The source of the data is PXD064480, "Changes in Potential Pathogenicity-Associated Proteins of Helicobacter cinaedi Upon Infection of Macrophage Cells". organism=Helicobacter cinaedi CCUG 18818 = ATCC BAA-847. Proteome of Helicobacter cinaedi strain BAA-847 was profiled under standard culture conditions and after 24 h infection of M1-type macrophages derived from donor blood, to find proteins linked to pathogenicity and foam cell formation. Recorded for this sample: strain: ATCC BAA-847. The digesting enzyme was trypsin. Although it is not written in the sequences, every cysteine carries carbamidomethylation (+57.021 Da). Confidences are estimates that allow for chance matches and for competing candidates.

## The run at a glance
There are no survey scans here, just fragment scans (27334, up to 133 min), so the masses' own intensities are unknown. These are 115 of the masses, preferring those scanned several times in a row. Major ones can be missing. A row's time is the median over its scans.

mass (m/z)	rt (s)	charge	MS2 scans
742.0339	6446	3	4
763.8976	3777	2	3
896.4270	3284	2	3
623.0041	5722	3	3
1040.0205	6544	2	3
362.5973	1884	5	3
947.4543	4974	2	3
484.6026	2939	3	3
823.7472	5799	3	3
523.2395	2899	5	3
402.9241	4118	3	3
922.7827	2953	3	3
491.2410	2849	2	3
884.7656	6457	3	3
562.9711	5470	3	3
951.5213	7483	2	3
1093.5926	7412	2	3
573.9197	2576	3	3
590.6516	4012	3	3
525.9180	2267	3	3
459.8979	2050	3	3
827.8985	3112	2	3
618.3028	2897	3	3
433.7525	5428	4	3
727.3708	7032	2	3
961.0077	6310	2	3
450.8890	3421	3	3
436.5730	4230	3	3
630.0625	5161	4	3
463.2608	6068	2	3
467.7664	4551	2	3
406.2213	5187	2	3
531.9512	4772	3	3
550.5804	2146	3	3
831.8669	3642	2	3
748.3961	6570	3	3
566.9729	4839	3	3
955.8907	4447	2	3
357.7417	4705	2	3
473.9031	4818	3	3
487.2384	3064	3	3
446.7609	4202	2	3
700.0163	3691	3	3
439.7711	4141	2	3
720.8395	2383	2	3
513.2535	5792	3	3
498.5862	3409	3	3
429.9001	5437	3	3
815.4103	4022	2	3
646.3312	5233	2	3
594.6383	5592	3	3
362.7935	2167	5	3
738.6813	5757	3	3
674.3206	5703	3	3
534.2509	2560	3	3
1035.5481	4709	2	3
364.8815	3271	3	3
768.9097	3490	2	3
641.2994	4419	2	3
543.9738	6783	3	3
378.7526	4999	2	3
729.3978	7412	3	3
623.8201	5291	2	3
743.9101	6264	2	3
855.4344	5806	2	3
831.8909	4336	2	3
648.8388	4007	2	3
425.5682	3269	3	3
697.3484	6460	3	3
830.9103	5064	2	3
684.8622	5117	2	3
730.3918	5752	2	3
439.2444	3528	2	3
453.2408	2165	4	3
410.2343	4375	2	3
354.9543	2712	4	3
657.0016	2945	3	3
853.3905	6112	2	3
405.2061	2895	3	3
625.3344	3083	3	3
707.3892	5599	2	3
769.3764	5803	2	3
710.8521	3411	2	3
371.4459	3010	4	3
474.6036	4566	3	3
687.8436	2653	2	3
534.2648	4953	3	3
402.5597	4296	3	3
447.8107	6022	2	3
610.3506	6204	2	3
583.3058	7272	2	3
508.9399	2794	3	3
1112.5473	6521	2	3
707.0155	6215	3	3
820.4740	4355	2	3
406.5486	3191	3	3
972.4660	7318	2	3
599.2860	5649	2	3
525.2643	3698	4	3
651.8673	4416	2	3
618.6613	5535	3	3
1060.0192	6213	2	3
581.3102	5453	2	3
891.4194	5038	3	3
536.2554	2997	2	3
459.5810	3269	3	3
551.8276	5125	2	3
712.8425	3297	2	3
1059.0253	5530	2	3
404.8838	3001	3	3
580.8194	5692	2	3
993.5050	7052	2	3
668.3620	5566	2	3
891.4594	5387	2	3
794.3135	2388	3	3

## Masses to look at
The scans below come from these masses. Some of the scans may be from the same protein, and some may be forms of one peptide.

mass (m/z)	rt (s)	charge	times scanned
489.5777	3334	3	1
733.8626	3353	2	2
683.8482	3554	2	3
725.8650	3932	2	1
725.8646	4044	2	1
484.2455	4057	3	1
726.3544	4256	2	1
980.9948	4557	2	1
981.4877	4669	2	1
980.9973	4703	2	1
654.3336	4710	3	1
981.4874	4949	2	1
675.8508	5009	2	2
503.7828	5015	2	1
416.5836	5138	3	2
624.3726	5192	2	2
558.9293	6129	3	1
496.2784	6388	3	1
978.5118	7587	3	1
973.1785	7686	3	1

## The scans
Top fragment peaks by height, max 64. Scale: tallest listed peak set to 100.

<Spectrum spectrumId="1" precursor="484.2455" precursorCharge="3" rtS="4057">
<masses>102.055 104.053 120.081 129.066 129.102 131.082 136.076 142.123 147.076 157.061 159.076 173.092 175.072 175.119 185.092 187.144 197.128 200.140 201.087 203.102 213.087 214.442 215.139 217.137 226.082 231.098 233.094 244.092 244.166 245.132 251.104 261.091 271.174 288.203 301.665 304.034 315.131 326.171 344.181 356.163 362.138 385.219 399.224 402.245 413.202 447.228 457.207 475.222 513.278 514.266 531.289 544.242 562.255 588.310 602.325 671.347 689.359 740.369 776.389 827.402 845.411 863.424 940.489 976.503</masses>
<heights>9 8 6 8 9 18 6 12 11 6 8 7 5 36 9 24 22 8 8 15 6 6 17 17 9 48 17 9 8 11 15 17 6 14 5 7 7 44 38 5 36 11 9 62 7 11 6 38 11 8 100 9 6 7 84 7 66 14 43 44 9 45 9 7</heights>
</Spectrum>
Labelled peaks:
* 175.12 = y1
* 288.20 = y2
* 402.25 = y3
* 531.29 = y4
* 602.33 = y5
* 301.67 = y5++
* 689.36 = y6
* 776.39 = y7
* 863.42 = y8
* 976.50 = y9
* 215.14 = b2
* 344.18 = b3
* 475.22 = b4
* 588.31 = b5
* 271.17 = y2-NH3
* 385.22 = y3-NH3
* 513.28 = y4-H2O
* 514.27 = y4-NH3
* 671.35 = y6-H2O
* 845.41 = y8-H2O
* 197.13 = b2-H2O
* 326.17 = b3-H2O
* 457.21 = b4-H2O
* 187.14 = a2
* 447.23 = a4
* 131.08 = internal-SA-CO
* 147.08 = internal-SS-CO
* 157.06 = internal-SS-H2O
* 159.08 = internal-SA
* 173.09 = internal-AE-CO
* 175.07 = internal-SS
* 201.09 = internal-AE
* 203.10 = internal-TE-CO
* 213.09 = internal-TE-H2O
* 217.14 = internal-MI-CO
* 226.08 = internal-EN-H2O
* 231.10 = internal-TE
* 233.09 = internal-EM-CO
* 244.09 = internal-EN
* 245.13 = internal-MI
* 261.09 = internal-EM
* 315.13 = internal-AEN
* 362.14 = internal-TEM
* 102.06 = immonium E
* 104.05 = immonium M
Call: ITEMISSSAENIR
Confidence: firm, 99%

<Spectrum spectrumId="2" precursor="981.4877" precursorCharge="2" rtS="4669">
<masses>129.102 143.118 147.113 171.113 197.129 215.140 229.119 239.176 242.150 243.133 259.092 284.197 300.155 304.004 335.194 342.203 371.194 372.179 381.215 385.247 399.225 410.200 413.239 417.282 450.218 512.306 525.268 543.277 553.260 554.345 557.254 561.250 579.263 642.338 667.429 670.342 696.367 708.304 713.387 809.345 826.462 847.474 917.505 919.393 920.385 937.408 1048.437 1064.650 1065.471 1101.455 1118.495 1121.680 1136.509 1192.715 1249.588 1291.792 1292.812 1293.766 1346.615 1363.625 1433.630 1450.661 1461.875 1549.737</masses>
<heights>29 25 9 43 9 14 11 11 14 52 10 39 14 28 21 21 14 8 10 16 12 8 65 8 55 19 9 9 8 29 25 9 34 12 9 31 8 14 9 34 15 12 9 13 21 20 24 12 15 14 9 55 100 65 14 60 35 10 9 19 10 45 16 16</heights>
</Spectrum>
Labelled peaks:
* 147.11 = y1
* 335.19 = y3
* 450.22 = y4
* 579.26 = y5
* 708.30 = y6
* 809.35 = y7
* 937.41 = y8
* 1065.47 = y9
* 1136.51 = y10
* 1249.59 = y11
* 1363.63 = y12
* 1450.66 = y13
* 1549.74 = y14
* 171.11 = b2
* 284.20 = b3
* 413.24 = b4
* 512.31 = b5
* 713.39 = b7
* 826.46 = b8
* 129.10 = y1-H2O
* 561.25 = y5-H2O
* 919.39 = y8-H2O
* 920.39 = y8-NH3
* 1048.44 = y9-NH3
* 1118.50 = y10-H2O
* 1346.62 = y12-NH3
* 1433.63 = y13-NH3
* 143.12 = a2
* 385.25 = a4
* 215.14 = internal-IE-CO
* 229.12 = internal-EV
* 243.13 = internal-IE
* 259.09 = internal-EE
* 342.20 = internal-VIE
Call: AVIEVSNIAQQTEEN(deam)STK
Confidence: firm, 99%

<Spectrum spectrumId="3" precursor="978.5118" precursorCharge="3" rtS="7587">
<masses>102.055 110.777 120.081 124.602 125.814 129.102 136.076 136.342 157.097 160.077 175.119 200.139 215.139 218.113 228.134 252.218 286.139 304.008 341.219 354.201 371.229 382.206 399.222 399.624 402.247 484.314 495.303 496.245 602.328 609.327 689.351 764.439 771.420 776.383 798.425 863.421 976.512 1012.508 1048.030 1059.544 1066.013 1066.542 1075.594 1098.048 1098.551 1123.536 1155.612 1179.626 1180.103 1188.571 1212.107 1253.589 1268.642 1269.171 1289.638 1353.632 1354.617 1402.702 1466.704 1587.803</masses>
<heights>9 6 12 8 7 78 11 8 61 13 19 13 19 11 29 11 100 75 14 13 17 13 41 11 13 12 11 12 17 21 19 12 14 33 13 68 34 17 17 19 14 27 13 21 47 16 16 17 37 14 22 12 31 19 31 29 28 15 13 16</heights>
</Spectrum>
Relative to scan 1, the neutral mass is about 1482.80 Da heavier. Recurring here: scan 1's y1, y3, y5, y6, y7, y8 and y9.
Labelled peaks:
* 175.12 = y1
* 402.25 = y3
* 602.33 = y5
* 689.35 = y6
* 776.38 = y7
* 863.42 = y8
* 976.51 = y9
* 1123.54 = y10
* 1353.63 = y12
* 1466.70 = y13
* 1098.05 = y20++
* 157.10 = b2
* 286.14 = b3
* 399.22 = b4
* 1059.54 = y10-CH4SO
* 1289.64 = y12-CH4SO
* 609.33 = b6-NH3
* 129.10 = a2
* 371.23 = a4
* 200.14 = internal-IN-CO
* 215.14 = internal-IT
* 228.13 = internal-IN
* 341.22 = internal-IIN
* 102.06 = immonium E
* 1098.55 = y20++ iso1
Call: GVEIINITAEEIGKITEM(ox)ISSSAENIR
Confidence: firm, 99%

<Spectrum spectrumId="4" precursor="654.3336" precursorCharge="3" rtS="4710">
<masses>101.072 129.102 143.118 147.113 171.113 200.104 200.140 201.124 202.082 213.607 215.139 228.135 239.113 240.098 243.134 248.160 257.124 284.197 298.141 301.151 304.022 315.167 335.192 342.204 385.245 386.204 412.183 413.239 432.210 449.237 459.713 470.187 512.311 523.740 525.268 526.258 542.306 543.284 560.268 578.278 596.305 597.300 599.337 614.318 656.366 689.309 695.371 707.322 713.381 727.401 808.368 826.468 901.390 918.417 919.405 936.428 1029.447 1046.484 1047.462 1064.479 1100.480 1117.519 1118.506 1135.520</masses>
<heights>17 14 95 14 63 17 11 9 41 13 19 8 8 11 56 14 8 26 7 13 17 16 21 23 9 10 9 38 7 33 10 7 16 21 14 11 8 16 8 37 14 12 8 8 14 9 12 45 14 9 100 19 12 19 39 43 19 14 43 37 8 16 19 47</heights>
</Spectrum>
Against scan 2, this peptide measures about 0.98 Da lighter. Shared peaks include scan 2's b2, b3, b4, b5, b7, b8, y1 and y3. Shifted by that mass: scan 2's y4 to 449.24, y5 to 578.28, y6 to 707.32, y7 to 808.37, y8 to 936.43.
Labelled peaks:
* 147.11 = y1
* 248.16 = y2
* 335.19 = y3
* 449.24 = y4
* 578.28 = y5
* 707.32 = y6
* 808.37 = y7
* 936.43 = y8
* 1064.48 = y9
* 1135.52 = y10
* 171.11 = b2
* 284.20 = b3
* 413.24 = b4
* 512.31 = b5
* 599.34 = b6
* 713.38 = b7
* 826.47 = b8
* 129.10 = y1-H2O
* 432.21 = y4-NH3
* 560.27 = y5-H2O
* 689.31 = y6-H2O
* 918.42 = y8-H2O
* 919.41 = y8-NH3
* 459.71 = y8-H2O++
* 1046.48 = y9-H2O
* 1047.46 = y9-NH3
* 523.74 = y9-H2O++
* 1117.52 = y10-H2O
* 1118.51 = y10-NH3
* 695.37 = b7-H2O
* 143.12 = a2
* 385.25 = a4
* 200.10 = internal-AQ
* 200.14 = internal-NI-CO
* 202.08 = internal-SN
* 215.14 = internal-IE-CO
* 228.14 = internal-NI
* 243.13 = internal-IE
* 257.12 = internal-QQ
* 301.15 = internal-VSN
* 315.17 = internal-SNI
* 342.20 = internal-VIE
* 386.20 = internal-SNIA
* 101.07 = immonium Q
Call: AVIEVSNIAQQTEENSTK
Confidence: firm, 99%

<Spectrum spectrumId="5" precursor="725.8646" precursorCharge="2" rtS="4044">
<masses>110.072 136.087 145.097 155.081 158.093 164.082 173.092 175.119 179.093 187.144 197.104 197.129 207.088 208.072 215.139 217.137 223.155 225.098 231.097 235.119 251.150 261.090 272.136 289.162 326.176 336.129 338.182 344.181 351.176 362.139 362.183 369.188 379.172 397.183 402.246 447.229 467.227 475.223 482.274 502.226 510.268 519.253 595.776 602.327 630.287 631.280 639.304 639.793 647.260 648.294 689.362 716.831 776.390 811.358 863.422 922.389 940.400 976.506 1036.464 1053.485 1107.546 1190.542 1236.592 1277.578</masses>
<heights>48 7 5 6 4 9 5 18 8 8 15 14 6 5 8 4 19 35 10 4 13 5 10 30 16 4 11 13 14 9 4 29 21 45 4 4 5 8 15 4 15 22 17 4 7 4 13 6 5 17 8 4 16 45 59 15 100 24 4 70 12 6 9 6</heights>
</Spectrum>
The same neutral mass as scan 1, at another charge and at about the same time. Recurring here: scan 1's b4, y1, y3, y5, y6, y7, y8 and y9.
Labelled peaks:
* 175.12 = y1
* 402.25 = y3
* 602.33 = y5
* 689.36 = y6
* 776.39 = y7
* 863.42 = y8
* 976.51 = y9
* 1107.55 = y10
* 1236.59 = y11
* 215.14 = b2
* 344.18 = b3
* 475.22 = b4
* 158.09 = y1-NH3
* 197.13 = b2-H2O
* 187.14 = a2
* 447.23 = a4
* 362.14 = internal-TEM
Call: ITEMISSSAENIR
Confidence: good, 95%

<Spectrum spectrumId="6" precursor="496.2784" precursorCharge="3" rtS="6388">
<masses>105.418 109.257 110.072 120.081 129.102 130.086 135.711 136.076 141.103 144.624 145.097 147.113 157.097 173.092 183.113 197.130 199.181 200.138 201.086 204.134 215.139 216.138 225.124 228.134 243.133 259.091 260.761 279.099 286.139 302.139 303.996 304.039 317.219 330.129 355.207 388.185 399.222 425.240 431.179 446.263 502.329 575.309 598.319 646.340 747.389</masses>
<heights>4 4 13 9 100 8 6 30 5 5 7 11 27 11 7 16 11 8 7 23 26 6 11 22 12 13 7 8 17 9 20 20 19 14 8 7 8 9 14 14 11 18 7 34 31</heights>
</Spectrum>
Labelled peaks:
* 147.11 = y1
* 204.13 = y2
* 317.22 = y3
* 446.26 = y4
* 575.31 = y5
* 646.34 = y6
* 747.39 = y7
* 157.10 = b2
* 286.14 = b3
* 399.22 = b4
* 130.09 = y1-NH3
* 129.10 = a2
* 145.10 = internal-TA-CO
* 173.09 = internal-TA
* 197.13 = internal-IT-H2O
* 200.14 = internal-IN-CO
* 201.09 = internal-AE
* 215.14 = internal-IT
* 225.12 = internal-EI-H2O
* 228.13 = internal-IN
* 243.13 = internal-EI
* 259.09 = internal-EE
* 330.13 = internal-AEE
* 431.18 = internal-TAEE
Call: GVEIINITAEEIGK picked at isotope +1
Confidence: firm, 99%

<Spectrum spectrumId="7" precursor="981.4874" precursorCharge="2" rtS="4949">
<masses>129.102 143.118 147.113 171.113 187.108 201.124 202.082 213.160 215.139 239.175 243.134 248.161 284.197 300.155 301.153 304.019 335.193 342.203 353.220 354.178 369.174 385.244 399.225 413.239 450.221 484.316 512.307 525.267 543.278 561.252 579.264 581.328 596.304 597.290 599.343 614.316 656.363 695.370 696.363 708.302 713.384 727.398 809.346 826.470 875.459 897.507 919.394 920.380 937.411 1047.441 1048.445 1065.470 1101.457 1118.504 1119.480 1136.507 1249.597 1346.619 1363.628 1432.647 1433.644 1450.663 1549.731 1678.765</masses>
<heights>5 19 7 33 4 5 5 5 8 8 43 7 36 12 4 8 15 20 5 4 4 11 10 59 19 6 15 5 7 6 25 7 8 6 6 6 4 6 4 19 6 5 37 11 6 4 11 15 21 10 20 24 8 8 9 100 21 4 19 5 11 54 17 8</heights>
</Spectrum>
Same precursor as scan 2, but 5 min later. The peaks in common include that scan's y7, y8, y9, y10, y11, y12, y13 and y14.
Labelled peaks:
* 147.11 = y1
* 248.16 = y2
* 335.19 = y3
* 450.22 = y4
* 579.26 = y5
* 708.30 = y6
* 809.35 = y7
* 937.41 = y8
* 1065.47 = y9
* 1136.51 = y10
* 1249.60 = y11
* 1363.63 = y12
* 1450.66 = y13
* 1549.73 = y14
* 1678.77 = y15
* 171.11 = b2
* 284.20 = b3
* 413.24 = b4
* 512.31 = b5
* 599.34 = b6
* 713.38 = b7
* 826.47 = b8
* 897.51 = b9
* 129.10 = y1-H2O
* 561.25 = y5-H2O
* 919.39 = y8-H2O
* 920.38 = y8-NH3
* 1048.45 = y9-NH3
* 1118.50 = y10-H2O
* 1119.48 = y10-NH3
* 1346.62 = y12-NH3
* 1432.65 = y13-H2O
* 1433.64 = y13-NH3
* 581.33 = b6-H2O
* 695.37 = b7-H2O
* 696.36 = b7-NH3
* 143.12 = a2
* 385.24 = a4
* 484.32 = a5
* 187.11 = internal-VS
* 202.08 = internal-SN
* 213.16 = internal-VI
* 215.14 = internal-IE-CO
* 243.13 = internal-IE
* 301.15 = internal-VSN
* 342.20 = internal-VIE
Call: AVIEVSNIAQQTEEN(deam)STK
Confidence: firm, 99%

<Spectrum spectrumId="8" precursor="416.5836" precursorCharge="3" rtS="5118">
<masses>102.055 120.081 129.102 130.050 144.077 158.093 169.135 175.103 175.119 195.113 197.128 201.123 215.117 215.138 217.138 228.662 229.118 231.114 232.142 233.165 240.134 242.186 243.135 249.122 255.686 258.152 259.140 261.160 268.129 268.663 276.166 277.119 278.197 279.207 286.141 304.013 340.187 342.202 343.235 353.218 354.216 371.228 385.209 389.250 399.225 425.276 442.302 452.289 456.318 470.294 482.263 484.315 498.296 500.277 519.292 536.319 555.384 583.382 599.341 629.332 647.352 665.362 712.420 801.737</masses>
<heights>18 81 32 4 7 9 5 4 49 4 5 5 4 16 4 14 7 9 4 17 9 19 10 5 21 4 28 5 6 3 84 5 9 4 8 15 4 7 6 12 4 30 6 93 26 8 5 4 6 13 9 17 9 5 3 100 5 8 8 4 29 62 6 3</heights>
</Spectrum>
Labelled peaks:
* 175.12 = y1
* 276.17 = y2
* 389.25 = y3
* 536.32 = y4
* 268.66 = y4++
* 665.36 = y5
* 242.19 = b2
* 371.23 = b3
* 484.32 = b4
* 583.38 = b5
* 712.42 = b6
* 158.09 = y1-NH3
* 259.14 = y2-NH3
* 519.29 = y4-NH3
* 647.35 = y5-H2O
* 353.22 = b3-H2O
* 343.24 = a3
* 456.32 = a4
* 555.38 = a5
* 197.13 = internal-IT-H2O
* 201.12 = internal-VE-CO
* 215.14 = internal-IT
* 229.12 = internal-VE
* 233.17 = internal-FI-CO
* 243.14 = internal-EI
* 249.12 = internal-EF-CO
* 261.16 = internal-FI
* 277.12 = internal-EF
* 342.20 = internal-EIV
* 470.29 = internal-KEIV
* 102.06 = immonium E
* 120.08 = immonium F
Call: LKEIVEFITR
Confidence: firm, 99%

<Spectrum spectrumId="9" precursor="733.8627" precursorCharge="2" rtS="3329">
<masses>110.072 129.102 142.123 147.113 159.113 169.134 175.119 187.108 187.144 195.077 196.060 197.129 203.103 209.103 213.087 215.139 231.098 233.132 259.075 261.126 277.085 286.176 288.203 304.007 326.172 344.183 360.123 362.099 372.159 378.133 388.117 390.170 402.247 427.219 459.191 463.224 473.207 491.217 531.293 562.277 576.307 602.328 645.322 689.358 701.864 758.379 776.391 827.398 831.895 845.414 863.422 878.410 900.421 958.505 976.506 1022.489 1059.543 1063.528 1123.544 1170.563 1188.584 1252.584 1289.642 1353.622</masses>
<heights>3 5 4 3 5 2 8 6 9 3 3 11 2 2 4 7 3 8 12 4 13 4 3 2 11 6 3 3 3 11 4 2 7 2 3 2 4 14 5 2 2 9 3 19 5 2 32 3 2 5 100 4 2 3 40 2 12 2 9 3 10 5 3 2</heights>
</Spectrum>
Compared with scan 1, the neutral mass is about 16.00 Da heavier. Shared peaks include scan 1's y2, y3, y4, y5, y6, y7, y8 and y9. Shifted by that mass: scan 1's b4 to 491.22.
Labelled peaks:
* 175.12 = y1
* 288.20 = y2
* 402.25 = y3
* 531.29 = y4
* 602.33 = y5
* 689.36 = y6
* 776.39 = y7
* 863.42 = y8
* 976.51 = y9
* 1123.54 = y10
* 562.28 = y10++
* 1252.58 = y11
* 1353.62 = y12
* 215.14 = b2
* 344.18 = b3
* 491.22 = b4
* 758.38 = y7-H2O
* 845.41 = y8-H2O
* 958.51 = y9-H2O
* 1059.54 = y10-CH4SO
* 1188.58 = y11-CH4SO
* 1289.64 = y12-CH4SO
* 197.13 = b2-H2O
* 326.17 = b3-H2O
* 427.22 = b4-CH4SO
* 473.21 = b4-H2O
* 187.14 = a2
* 463.22 = a4
* 701.86 = p-CH4SO++
* 203.10 = internal-TE-CO
* 213.09 = internal-TE-H2O
* 231.10 = internal-TE
* 233.13 = internal-M(ox)I-CO
* 259.08 = internal-EM(ox)-H2O
* 261.13 = internal-M(ox)I
* 277.09 = internal-EM(ox)
* 360.12 = internal-TEM(ox)-H2O
* 372.16 = internal-EM(ox)I-H2O
* 378.13 = internal-TEM(ox)
* 390.17 = internal-EM(ox)I
Call: ITEM(ox)ISSSAENIR
Confidence: firm, 99%

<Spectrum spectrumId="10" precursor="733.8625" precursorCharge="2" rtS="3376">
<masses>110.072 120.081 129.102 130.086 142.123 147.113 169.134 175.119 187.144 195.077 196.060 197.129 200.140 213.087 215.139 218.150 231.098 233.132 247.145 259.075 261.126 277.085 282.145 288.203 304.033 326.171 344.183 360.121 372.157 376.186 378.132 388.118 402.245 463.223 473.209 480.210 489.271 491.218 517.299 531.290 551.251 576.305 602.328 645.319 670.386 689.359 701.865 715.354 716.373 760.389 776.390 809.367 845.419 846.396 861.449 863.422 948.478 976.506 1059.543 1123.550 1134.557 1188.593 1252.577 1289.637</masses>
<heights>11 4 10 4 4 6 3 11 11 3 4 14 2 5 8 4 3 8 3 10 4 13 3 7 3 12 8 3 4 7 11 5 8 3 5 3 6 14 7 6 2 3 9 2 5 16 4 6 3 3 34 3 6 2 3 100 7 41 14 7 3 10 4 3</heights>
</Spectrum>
The same precursor as scan 9. Shared peaks include that scan's y4, y5, y6, y7, y8, y9, y10 and y11.
Labelled peaks:
* 175.12 = y1
* 288.20 = y2
* 402.25 = y3
* 531.29 = y4
* 602.33 = y5
* 689.36 = y6
* 776.39 = y7
* 863.42 = y8
* 976.51 = y9
* 1123.55 = y10
* 1252.58 = y11
* 215.14 = b2
* 344.18 = b3
* 491.22 = b4
* 845.42 = y8-H2O
* 846.40 = y8-NH3
* 1059.54 = y10-CH4SO
* 1188.59 = y11-CH4SO
* 1289.64 = y12-CH4SO
* 197.13 = b2-H2O
* 326.17 = b3-H2O
* 473.21 = b4-H2O
* 187.14 = a2
* 463.22 = a4
* 701.87 = p-CH4SO++
* 213.09 = internal-TE-H2O
* 231.10 = internal-TE
* 233.13 = internal-M(ox)I-CO
* 259.08 = internal-EM(ox)-H2O
* 261.13 = internal-M(ox)I
* 277.09 = internal-EM(ox)
* 360.12 = internal-TEM(ox)-H2O
* 378.13 = internal-TEM(ox)
Call: ITEM(ox)ISSSAENIR
Confidence: firm, 99%

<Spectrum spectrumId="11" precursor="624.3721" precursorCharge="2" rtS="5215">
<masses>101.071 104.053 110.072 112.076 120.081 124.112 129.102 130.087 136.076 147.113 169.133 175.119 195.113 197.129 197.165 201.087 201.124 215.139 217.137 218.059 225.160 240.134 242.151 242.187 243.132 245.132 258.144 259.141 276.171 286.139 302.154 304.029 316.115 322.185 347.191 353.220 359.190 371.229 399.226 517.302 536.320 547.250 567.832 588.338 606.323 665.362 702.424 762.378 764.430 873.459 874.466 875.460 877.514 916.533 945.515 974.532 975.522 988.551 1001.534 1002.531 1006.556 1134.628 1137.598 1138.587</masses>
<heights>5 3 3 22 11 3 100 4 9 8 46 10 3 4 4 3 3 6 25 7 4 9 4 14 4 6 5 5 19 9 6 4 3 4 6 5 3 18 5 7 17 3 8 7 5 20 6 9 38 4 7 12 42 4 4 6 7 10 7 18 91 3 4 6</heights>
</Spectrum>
The same neutral mass as scan 8, at another charge, but 2 min later. The peaks in common include scan 8's b2, b3, y1, y4 and y5.
Labelled peaks:
* 175.12 = y1
* 536.32 = y4
* 665.36 = y5
* 764.43 = y6
* 877.51 = y7
* 1006.56 = y8
* 567.83 = y9++
* 242.19 = b2
* 371.23 = b3
* 259.14 = y2-NH3
* 988.55 = y8-H2O
* 225.16 = b2-NH3
* 353.22 = b3-H2O
* 197.13 = internal-IT-H2O
* 215.14 = internal-IT
* 240.13 = internal-KE-H2O
* 258.14 = internal-KE
* 120.08 = immonium F
Call: LKEIVEFITR
Confidence: firm, 99%

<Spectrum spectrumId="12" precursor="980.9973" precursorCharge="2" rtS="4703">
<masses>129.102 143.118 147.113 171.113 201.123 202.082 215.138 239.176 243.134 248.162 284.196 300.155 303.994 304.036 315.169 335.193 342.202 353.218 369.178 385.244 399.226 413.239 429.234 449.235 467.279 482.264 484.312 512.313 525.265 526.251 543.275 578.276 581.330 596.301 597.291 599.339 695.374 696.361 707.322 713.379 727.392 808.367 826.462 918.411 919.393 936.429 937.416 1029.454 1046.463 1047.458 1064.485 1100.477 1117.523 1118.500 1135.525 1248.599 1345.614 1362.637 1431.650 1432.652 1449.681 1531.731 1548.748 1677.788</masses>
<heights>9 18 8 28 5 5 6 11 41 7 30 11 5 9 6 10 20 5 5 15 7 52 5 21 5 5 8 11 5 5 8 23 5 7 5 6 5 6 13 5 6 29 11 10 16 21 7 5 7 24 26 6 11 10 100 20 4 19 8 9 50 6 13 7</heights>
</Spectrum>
The same neutral mass as scan 4, in a different charge state and at about the same time. The peaks in common include scan 4's y3, y4, y5, y6, y7, y8, y9 and y10.
Labelled peaks:
* 147.11 = y1
* 248.16 = y2
* 335.19 = y3
* 449.24 = y4
* 578.28 = y5
* 707.32 = y6
* 808.37 = y7
* 936.43 = y8
* 1064.49 = y9
* 1135.53 = y10
* 1248.60 = y11
* 1362.64 = y12
* 1449.68 = y13
* 1548.75 = y14
* 1677.79 = y15
* 171.11 = b2
* 284.20 = b3
* 413.24 = b4
* 512.31 = b5
* 599.34 = b6
* 713.38 = b7
* 826.46 = b8
* 129.10 = y1-H2O
* 918.41 = y8-H2O
* 919.39 = y8-NH3
* 1046.46 = y9-H2O
* 1047.46 = y9-NH3
* 1117.52 = y10-H2O
* 1118.50 = y10-NH3
* 1345.61 = y12-NH3
* 1432.65 = y13-NH3
* 1531.73 = y14-NH3
* 581.33 = b6-H2O
* 695.37 = b7-H2O
* 696.36 = b7-NH3
* 143.12 = a2
* 385.24 = a4
* 484.31 = a5
* 202.08 = internal-SN
* 215.14 = internal-IE-CO
* 243.13 = internal-IE
* 315.17 = internal-SNI
* 342.20 = internal-VIE
* 429.23 = internal-IEVS
Call: AVIEVSNIAQQTEENSTK
Confidence: firm, 99%

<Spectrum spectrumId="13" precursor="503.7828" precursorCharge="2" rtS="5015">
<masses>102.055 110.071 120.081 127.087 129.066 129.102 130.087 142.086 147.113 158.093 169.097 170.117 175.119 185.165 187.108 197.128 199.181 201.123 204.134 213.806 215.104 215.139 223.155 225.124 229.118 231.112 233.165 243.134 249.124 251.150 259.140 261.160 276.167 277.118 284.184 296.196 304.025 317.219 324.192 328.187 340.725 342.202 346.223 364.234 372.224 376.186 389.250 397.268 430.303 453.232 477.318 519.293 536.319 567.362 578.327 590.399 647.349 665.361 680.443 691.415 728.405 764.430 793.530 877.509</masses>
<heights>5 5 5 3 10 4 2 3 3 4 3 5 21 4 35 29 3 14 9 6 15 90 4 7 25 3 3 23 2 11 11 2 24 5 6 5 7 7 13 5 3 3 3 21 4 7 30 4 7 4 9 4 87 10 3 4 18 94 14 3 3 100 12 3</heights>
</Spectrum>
Compared with scan 8, this peptide measures about 241.18 Da lighter. Shared peaks include scan 8's y1, y2, y3, y4 and y5. Shifted by that mass: scan 8's b4 to 243.13 (b2 here), b5 to 342.20 (b3 here).
Labelled peaks:
* 175.12 = y1
* 276.17 = y2
* 389.25 = y3
* 536.32 = y4
* 665.36 = y5
* 764.43 = y6
* 877.51 = y7
* 243.13 = b2
* 342.20 = b3
* 158.09 = y1-NH3
* 259.14 = y2-NH3
* 372.22 = y3-NH3
* 519.29 = y4-NH3
* 647.35 = y5-H2O
* 225.12 = b2-H2O
* 324.19 = b3-H2O
* 453.23 = b4-H2O
* 102.06 = a1
* 215.14 = a2
* 201.12 = internal-VE-CO
* 229.12 = internal-VE
* 233.17 = internal-FI-CO
* 249.12 = internal-EF-CO
* 261.16 = internal-FI
* 277.12 = internal-EF
* 376.19 = internal-VEF
* 120.08 = immonium F
Call: EIVEFITR
Confidence: firm, 99%
Probable co-eluting peptide: DVILHIIGK (2+, m/z 504.32): y1 147.11, y2 204.13, b2 215.10, y3 317.22, b3 328.19, y4 430.30, y5 567.36, b5 578.33, y6 680.44, b6 691.42, y7 793.53

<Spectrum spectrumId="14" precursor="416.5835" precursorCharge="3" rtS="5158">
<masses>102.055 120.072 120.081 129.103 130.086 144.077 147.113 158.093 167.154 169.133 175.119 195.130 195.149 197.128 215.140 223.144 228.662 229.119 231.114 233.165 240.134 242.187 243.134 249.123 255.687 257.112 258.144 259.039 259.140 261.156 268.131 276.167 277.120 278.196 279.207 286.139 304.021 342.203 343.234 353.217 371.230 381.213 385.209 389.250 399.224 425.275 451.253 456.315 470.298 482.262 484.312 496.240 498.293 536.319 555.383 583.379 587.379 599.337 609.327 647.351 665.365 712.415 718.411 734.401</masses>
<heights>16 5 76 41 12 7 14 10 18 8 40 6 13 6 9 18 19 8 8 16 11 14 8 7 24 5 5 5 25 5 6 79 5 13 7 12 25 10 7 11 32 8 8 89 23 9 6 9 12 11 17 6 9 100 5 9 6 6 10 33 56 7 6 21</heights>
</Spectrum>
The same precursor as scan 8. Shared peaks include that scan's b4, b5, b6, y1, y2, y3, y4 and y5.
Labelled peaks:
* 175.12 = y1
* 276.17 = y2
* 389.25 = y3
* 195.13 = y3++
* 536.32 = y4
* 665.37 = y5
* 242.19 = b2
* 371.23 = b3
* 484.31 = b4
* 583.38 = b5
* 712.42 = b6
* 158.09 = y1-NH3
* 259.14 = y2-NH3
* 647.35 = y5-H2O
* 353.22 = b3-H2O
* 343.23 = a3
* 456.32 = a4
* 555.38 = a5
* 197.13 = internal-IT-H2O
* 215.14 = internal-IT
* 229.12 = internal-VE
* 240.13 = internal-KE-H2O
* 243.13 = internal-EI
* 249.12 = internal-EF-CO
* 258.14 = internal-KE
* 277.12 = internal-EF
* 342.20 = internal-EIV
* 470.30 = internal-KEIV
* 102.06 = immonium E
* 120.08 = immonium F
Call: LKEIVEFITR
Confidence: firm, 99%

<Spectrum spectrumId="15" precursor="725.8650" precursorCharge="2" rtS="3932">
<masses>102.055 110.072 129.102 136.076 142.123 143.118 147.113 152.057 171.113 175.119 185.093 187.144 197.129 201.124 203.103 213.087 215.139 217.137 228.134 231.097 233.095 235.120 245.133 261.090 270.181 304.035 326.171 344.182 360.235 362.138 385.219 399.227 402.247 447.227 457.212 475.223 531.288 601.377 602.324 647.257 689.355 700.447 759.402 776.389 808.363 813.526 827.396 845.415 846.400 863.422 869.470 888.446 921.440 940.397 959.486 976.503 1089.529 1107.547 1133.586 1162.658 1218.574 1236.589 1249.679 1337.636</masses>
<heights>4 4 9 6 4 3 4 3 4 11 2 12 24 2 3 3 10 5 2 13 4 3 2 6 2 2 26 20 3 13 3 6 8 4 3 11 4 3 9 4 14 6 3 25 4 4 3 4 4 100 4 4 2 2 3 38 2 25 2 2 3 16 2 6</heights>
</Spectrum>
Same neutral mass as scan 1, at another charge, but 2 min earlier. The peaks in common include scan 1's y1, y3, y4, y5, y6, y7, y8 and y9.
Labelled peaks:
* 175.12 = y1
* 402.25 = y3
* 531.29 = y4
* 602.32 = y5
* 689.36 = y6
* 776.39 = y7
* 863.42 = y8
* 976.50 = y9
* 1107.55 = y10
* 1236.59 = y11
* 1337.64 = y12
* 215.14 = b2
* 344.18 = b3
* 475.22 = b4
* 385.22 = y3-NH3
* 845.42 = y8-H2O
* 846.40 = y8-NH3
* 959.49 = y9-NH3
* 1089.53 = y10-H2O
* 1218.57 = y11-H2O
* 197.13 = b2-H2O
* 326.17 = b3-H2O
* 457.21 = b4-H2O
* 187.14 = a2
* 447.23 = a4
* 201.12 = internal-IS
* 203.10 = internal-TE-CO
* 213.09 = internal-TE-H2O
* 217.14 = internal-MI-CO
* 228.13 = internal-NI
* 231.10 = internal-TE
* 233.10 = internal-EM-CO
* 245.13 = internal-MI
* 261.09 = internal-EM
* 362.14 = internal-TEM
* 102.06 = immonium E
Call: ITEMISSSAENIR
Confidence: firm, 99%

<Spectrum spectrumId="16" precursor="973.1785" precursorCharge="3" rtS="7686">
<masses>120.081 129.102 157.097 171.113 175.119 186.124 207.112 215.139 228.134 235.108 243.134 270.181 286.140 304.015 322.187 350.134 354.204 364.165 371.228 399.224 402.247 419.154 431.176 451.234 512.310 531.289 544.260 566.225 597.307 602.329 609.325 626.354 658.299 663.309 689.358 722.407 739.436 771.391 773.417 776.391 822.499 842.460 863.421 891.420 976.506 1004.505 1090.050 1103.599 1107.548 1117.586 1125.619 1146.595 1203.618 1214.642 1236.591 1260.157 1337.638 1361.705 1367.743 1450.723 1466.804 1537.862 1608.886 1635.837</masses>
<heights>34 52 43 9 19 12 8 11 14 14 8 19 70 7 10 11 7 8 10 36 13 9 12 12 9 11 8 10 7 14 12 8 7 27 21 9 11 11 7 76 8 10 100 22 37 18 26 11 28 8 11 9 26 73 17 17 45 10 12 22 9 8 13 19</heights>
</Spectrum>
Against scan 3, the neutral mass is about 16.00 Da lighter. Shared peaks include that scan's b4, y1, y3, y5, y6, y7, y8 and y9. Moved by the same mass, divided by the ion's charge: scan 3's y10 to 1107.55, y12 to 1337.64, y13 to 1450.72, y20++ to 1090.05.
Labelled peaks:
* 175.12 = y1
* 402.25 = y3
* 531.29 = y4
* 602.33 = y5
* 689.36 = y6
* 776.39 = y7
* 863.42 = y8
* 976.51 = y9
* 1107.55 = y10
* 1236.59 = y11
* 1337.64 = y12
* 1450.72 = y13
* 1635.84 = y15
* 1090.05 = y20++
* 1146.60 = y21++
* 1203.62 = y22++
* 1260.16 = y23++
* 157.10 = b2
* 286.14 = b3
* 399.22 = b4
* 512.31 = b5
* 626.35 = b6
* 739.44 = b7
* 609.33 = b6-NH3
* 722.41 = b7-NH3
* 129.10 = a2
* 371.23 = a4
* 171.11 = internal-IG
* 186.12 = internal-GK
* 215.14 = internal-IT
* 228.13 = internal-IN
* 243.13 = internal-EI
* 431.18 = internal-TAEE
Call: GVEIINITAEEIGKITEMISSSAENIR
Confidence: firm, 99%

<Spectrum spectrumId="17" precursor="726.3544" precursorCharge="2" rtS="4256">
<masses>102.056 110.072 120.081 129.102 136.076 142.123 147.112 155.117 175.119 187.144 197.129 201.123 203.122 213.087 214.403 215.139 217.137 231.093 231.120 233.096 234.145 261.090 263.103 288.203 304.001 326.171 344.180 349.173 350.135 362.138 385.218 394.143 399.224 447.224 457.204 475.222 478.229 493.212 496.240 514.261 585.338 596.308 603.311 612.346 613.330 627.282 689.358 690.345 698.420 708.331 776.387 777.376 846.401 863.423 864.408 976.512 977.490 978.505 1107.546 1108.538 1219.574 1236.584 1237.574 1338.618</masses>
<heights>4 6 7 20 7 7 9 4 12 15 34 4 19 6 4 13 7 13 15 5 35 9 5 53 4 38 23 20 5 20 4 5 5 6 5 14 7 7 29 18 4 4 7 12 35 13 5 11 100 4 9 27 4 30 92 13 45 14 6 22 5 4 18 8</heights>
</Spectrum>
Relative to scan 15, this peptide measures about 0.98 Da heavier. Shared peaks include that scan's b2, b3, b4 and y1. Shifted by that mass: scan 15's y5 to 603.31, y6 to 690.35, y7 to 777.38, y8 to 864.41, y9 to 977.49.
Labelled peaks:
* 175.12 = y1
* 288.20 = y2
* 603.31 = y5
* 690.35 = y6
* 777.38 = y7
* 864.41 = y8
* 977.49 = y9
* 1108.54 = y10
* 1237.57 = y11
* 1338.62 = y12
* 215.14 = b2
* 344.18 = b3
* 475.22 = b4
* 385.22 = y3-H2O
* 514.26 = y4-H2O
* 846.40 = y8-H2O
* 1219.57 = y11-H2O
* 197.13 = b2-H2O
* 326.17 = b3-H2O
* 187.14 = a2
* 201.12 = internal-IS
* 233.10 = internal-EM-CO
* 261.09 = internal-EM
* 362.14 = internal-TEM
* 102.06 = immonium E
Call: ITEMISSSAEN(deam)IR
Confidence: firm, 98%

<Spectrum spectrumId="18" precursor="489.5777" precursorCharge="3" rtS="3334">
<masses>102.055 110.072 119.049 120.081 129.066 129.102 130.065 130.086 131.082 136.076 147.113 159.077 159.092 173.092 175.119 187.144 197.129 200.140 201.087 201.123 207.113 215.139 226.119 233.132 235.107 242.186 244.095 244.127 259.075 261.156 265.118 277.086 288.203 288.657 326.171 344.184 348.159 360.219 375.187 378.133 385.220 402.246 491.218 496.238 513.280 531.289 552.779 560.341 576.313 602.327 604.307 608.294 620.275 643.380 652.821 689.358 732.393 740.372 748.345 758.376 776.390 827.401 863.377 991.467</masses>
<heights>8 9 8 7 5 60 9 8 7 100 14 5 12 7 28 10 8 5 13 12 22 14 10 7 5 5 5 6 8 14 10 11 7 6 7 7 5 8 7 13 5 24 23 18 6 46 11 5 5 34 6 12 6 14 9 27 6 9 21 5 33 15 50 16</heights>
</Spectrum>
The same neutral mass as scan 9, in a different charge state and at about the same time. The peaks in common include scan 9's b4, y1, y2, y3, y4, y5, y6 and y7.
Labelled peaks:
* 175.12 = y1
* 288.20 = y2
* 402.25 = y3
* 531.29 = y4
* 602.33 = y5
* 689.36 = y6
* 776.39 = y7
* 375.19 = y10+++
* 215.14 = b2
* 344.18 = b3
* 491.22 = b4
* 604.31 = b5
* 385.22 = y3-NH3
* 513.28 = y4-H2O
* 758.38 = y7-H2O
* 197.13 = b2-H2O
* 326.17 = b3-H2O
* 187.14 = a2
* 348.16 = internal-M(ox)IS
* 378.13 = internal-TEM(ox)
* 102.06 = immonium E
Call: ITEM(ox)ISSSAENIR
Confidence: firm, 99%

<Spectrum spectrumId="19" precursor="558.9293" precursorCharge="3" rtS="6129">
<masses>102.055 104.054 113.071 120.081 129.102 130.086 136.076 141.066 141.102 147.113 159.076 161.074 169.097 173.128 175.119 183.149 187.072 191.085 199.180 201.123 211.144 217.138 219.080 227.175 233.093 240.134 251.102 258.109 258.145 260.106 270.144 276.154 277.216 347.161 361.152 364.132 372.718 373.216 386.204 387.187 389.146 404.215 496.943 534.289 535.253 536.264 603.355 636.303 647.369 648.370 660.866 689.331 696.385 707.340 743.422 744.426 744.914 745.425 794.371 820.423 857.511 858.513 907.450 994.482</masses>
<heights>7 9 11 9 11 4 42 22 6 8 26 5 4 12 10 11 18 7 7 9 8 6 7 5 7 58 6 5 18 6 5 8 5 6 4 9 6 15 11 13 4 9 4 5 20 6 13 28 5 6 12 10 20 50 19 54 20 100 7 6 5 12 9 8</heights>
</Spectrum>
Labelled peaks:
* 147.11 = y1
* 276.15 = y2
* 404.22 = y3
* 535.25 = y4
* 636.30 = y5
* 707.34 = y6
* 820.42 = y7
* 907.45 = y8
* 994.48 = y9
* 187.07 = b2
* 129.10 = y1-H2O
* 130.09 = y1-NH3
* 258.15 = y2-H2O
* 386.20 = y3-H2O
* 387.19 = y3-NH3
* 689.33 = y6-H2O
* 159.08 = a2
* 361.15 = internal-TMQ
* 389.15 = internal-MQE
* 102.06 = immonium E
* 104.05 = immonium M
* 136.08 = immonium Y
Call: GEYSMLSSIATMQEK
Confidence: firm, 99%

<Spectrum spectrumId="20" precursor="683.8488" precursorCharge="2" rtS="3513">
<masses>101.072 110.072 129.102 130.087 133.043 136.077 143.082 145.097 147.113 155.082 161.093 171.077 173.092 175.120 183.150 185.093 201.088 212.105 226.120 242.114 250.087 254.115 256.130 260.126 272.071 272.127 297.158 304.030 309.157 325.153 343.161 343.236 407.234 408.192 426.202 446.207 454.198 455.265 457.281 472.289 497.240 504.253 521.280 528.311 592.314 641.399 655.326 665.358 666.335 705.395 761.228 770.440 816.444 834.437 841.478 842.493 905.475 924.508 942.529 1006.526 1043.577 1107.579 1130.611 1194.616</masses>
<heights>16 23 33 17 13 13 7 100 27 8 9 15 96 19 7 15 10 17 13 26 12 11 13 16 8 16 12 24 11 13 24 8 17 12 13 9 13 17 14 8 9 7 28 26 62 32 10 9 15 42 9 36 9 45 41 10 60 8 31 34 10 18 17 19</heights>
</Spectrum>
Labelled peaks:
* 147.11 = y1
* 407.23 = y3
* 521.28 = y4
* 592.31 = y5
* 705.40 = y6
* 834.44 = y7
* 905.48 = y8
* 1006.53 = y9
* 1107.58 = y10
* 1194.62 = y11
* 173.09 = b2
* 260.13 = b3
* 129.10 = y1-H2O
* 130.09 = y1-NH3
* 343.24 = y3-CH4SO
* 457.28 = y4-CH4SO
* 504.25 = y4-NH3
* 528.31 = y5-CH4SO
* 641.40 = y6-CH4SO
* 770.44 = y7-CH4SO
* 816.44 = y7-H2O
* 841.48 = y8-CH4SO
* 942.53 = y9-CH4SO
* 1043.58 = y10-CH4SO
* 1130.61 = y11-CH4SO
* 155.08 = b2-H2O
* 242.11 = b3-H2O
* 343.16 = b4-H2O
* 145.10 = a2
* 201.09 = internal-AE
* 446.21 = internal-IANM(ox)
Call: TASTTAEIANM(ox)IK
Confidence: firm, 99%

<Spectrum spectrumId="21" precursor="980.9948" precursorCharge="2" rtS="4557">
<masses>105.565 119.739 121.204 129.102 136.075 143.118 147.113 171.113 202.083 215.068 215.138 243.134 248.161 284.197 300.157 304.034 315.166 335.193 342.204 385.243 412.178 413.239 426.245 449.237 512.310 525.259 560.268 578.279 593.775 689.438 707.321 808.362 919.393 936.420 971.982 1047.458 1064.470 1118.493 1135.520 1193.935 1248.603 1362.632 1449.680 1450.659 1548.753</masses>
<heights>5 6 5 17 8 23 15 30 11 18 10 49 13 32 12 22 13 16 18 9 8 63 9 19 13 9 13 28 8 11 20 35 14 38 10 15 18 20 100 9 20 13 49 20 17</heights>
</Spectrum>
The same neutral mass as scan 4, at another charge, but 3 min earlier. Shared peaks include scan 4's y3, y4, y5, y6, y7, y8, y9 and y10.
Labelled peaks:
* 147.11 = y1
* 248.16 = y2
* 335.19 = y3
* 449.24 = y4
* 578.28 = y5
* 707.32 = y6
* 808.36 = y7
* 936.42 = y8
* 1064.47 = y9
* 1135.52 = y10
* 1248.60 = y11
* 1362.63 = y12
* 1449.68 = y13
* 1548.75 = y14
* 171.11 = b2
* 284.20 = b3
* 413.24 = b4
* 512.31 = b5
* 129.10 = y1-H2O
* 560.27 = y5-H2O
* 919.39 = y8-NH3
* 1047.46 = y9-NH3
* 1118.49 = y10-NH3
* 143.12 = a2
* 385.24 = a4
* 971.98 = p-H2O++
* 202.08 = internal-SN
* 215.14 = internal-IE-CO
* 243.13 = internal-IE
* 315.17 = internal-SNI
* 342.20 = internal-VIE
Call: AVIEVSNIAQQTEENSTK
Confidence: firm, 99%

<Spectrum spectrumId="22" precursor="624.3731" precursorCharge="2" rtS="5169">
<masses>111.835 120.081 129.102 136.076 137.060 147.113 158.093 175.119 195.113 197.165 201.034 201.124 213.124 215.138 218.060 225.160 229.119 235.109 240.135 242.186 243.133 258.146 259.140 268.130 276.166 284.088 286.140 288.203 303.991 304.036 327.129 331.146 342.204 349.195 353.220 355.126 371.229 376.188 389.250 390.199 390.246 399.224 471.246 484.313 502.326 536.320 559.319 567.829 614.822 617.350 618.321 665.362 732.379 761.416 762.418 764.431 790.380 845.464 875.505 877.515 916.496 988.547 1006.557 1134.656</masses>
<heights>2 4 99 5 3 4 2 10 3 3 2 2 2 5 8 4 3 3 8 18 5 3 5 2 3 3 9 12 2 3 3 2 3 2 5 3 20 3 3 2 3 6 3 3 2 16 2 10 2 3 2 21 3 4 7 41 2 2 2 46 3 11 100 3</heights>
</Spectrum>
Same precursor as scan 11. Recurring here: that scan's b3, y1, y4, y5, y6, y7, y8 and y9++.
Labelled peaks:
* 175.12 = y1
* 276.17 = y2
* 389.25 = y3
* 536.32 = y4
* 665.36 = y5
* 764.43 = y6
* 877.52 = y7
* 1006.56 = y8
* 1134.66 = y9
* 567.83 = y9++
* 242.19 = b2
* 371.23 = b3
* 484.31 = b4
* 158.09 = y1-NH3
* 259.14 = y2-NH3
* 988.55 = y8-H2O
* 559.32 = y9-NH3++
* 225.16 = b2-NH3
* 353.22 = b3-H2O
* 201.12 = internal-VE-CO
* 215.14 = internal-IT
* 229.12 = internal-VE
* 240.14 = internal-KE-H2O
* 243.13 = internal-EI
* 258.15 = internal-KE
* 342.20 = internal-EIV
* 376.19 = internal-VEF
* 390.20 = internal-EFI
* 471.25 = internal-EIVE
* 120.08 = immonium F
Call: LKEIVEFITR
Confidence: firm, 99%

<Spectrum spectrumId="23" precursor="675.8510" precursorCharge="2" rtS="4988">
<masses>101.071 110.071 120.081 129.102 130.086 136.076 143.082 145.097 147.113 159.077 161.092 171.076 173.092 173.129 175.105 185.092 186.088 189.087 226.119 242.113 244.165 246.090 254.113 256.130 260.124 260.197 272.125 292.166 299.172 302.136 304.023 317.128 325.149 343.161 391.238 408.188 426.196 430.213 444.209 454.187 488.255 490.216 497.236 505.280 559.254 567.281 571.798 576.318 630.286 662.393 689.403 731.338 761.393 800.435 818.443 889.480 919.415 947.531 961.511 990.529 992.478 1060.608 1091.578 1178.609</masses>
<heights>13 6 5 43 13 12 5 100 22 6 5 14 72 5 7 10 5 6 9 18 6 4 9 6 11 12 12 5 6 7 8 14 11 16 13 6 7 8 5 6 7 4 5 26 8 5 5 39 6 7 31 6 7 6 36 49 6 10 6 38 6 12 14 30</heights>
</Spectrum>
Relative to scan 20, the neutral mass is about 16.00 Da lighter. The peaks in common include scan 20's b2, b3 and y1. Moved by the same mass: that scan's y3 to 391.24, y4 to 505.28, y5 to 576.32, y6 to 689.40, y7 to 818.44.
Labelled peaks:
* 147.11 = y1
* 260.20 = y2
* 391.24 = y3
* 505.28 = y4
* 576.32 = y5
* 689.40 = y6
* 818.44 = y7
* 889.48 = y8
* 990.53 = y9
* 1091.58 = y10
* 1178.61 = y11
* 173.09 = b2
* 260.12 = b3
* 129.10 = y1-H2O
* 130.09 = y1-NH3
* 488.26 = y4-NH3
* 800.44 = y7-H2O
* 242.11 = b3-H2O
* 343.16 = b4-H2O
* 444.21 = b5-H2O
* 145.10 = a2
* 159.08 = internal-AS
* 161.09 = internal-ST-CO
* 171.08 = internal-ST-H2O
* 186.09 = internal-AN
* 189.09 = internal-ST
* 246.09 = internal-NM
* 299.17 = internal-IAN
* 302.14 = internal-TAE
* 317.13 = internal-ANM
* 430.21 = internal-IANM
Call: TASTTAEIANMIK
Confidence: firm, 99%

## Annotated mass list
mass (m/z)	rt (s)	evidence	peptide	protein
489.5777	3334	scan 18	ITEM(ox)ISSSAENIR	Methyl-accepting chemotaxis protein (A0AAI8MKM9)
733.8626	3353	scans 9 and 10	ITEM(ox)ISSSAENIR	Methyl-accepting chemotaxis protein (A0AAI8MKM9)
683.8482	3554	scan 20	TASTTAEIANM(ox)IK	Methyl-accepting chemotaxis protein (A0AAI8MKM9)
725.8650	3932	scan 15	ITEMISSSAENIR	Methyl-accepting chemotaxis protein (A0AAI8MKM9)
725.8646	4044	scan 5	ITEMISSSAENIR	Methyl-accepting chemotaxis protein (A0AAI8MKM9)
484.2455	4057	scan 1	ITEMISSSAENIR	Methyl-accepting chemotaxis protein (A0AAI8MKM9)
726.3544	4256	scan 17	ITEMISSSAEN(deam)IR	Methyl-accepting chemotaxis protein (A0AAI8MKM9)
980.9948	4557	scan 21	AVIEVSNIAQQTEENSTK	Methyl-accepting chemotaxis protein (A0AAI8MKM9)
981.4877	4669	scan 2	AVIEVSNIAQQTEEN(deam)STK	Methyl-accepting chemotaxis protein (A0AAI8MKM9)
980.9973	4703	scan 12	AVIEVSNIAQQTEENSTK	Methyl-accepting chemotaxis protein (A0AAI8MKM9)
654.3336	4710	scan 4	AVIEVSNIAQQTEENSTK	Methyl-accepting chemotaxis protein (A0AAI8MKM9)
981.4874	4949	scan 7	AVIEVSNIAQQTEEN(deam)STK	Methyl-accepting chemotaxis protein (A0AAI8MKM9)
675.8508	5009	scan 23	TASTTAEIANMIK	Methyl-accepting chemotaxis protein (A0AAI8MKM9)
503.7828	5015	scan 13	EIVEFITR	Methyl-accepting chemotaxis protein (A0AAI8MKM9)
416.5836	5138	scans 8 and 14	LKEIVEFITR	Methyl-accepting chemotaxis protein (A0AAI8MKM9)
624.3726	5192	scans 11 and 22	LKEIVEFITR	Methyl-accepting chemotaxis protein (A0AAI8MKM9)
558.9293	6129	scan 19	GEYSMLSSIATMQEK	Methyl-accepting chemotaxis protein (A0AAI8MKM9)
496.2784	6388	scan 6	GVEIINITAEEIGK picked at isotope +1	Methyl-accepting chemotaxis protein (A0AAI8MKM9)
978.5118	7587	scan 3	GVEIINITAEEIGKITEM(ox)ISSSAENIR	Methyl-accepting chemotaxis protein (A0AAI8MKM9)
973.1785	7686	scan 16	GVEIINITAEEIGKITEMISSSAENIR	Methyl-accepting chemotaxis protein (A0AAI8MKM9)

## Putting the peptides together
- Scans 1, 2, 3, 4, 5, 6, 7, 8, 9, 10, 11, 12, 13, 14, 15, 16, 17, 18, 19, 20, 21, 22 and 23: 8 peptides of Methyl-accepting chemotaxis protein (HCBAA847_0051, A0AAI8MKM9). These scans cover residues 259-283, 326-343, 351-377 and 435-447 of its 556 residues.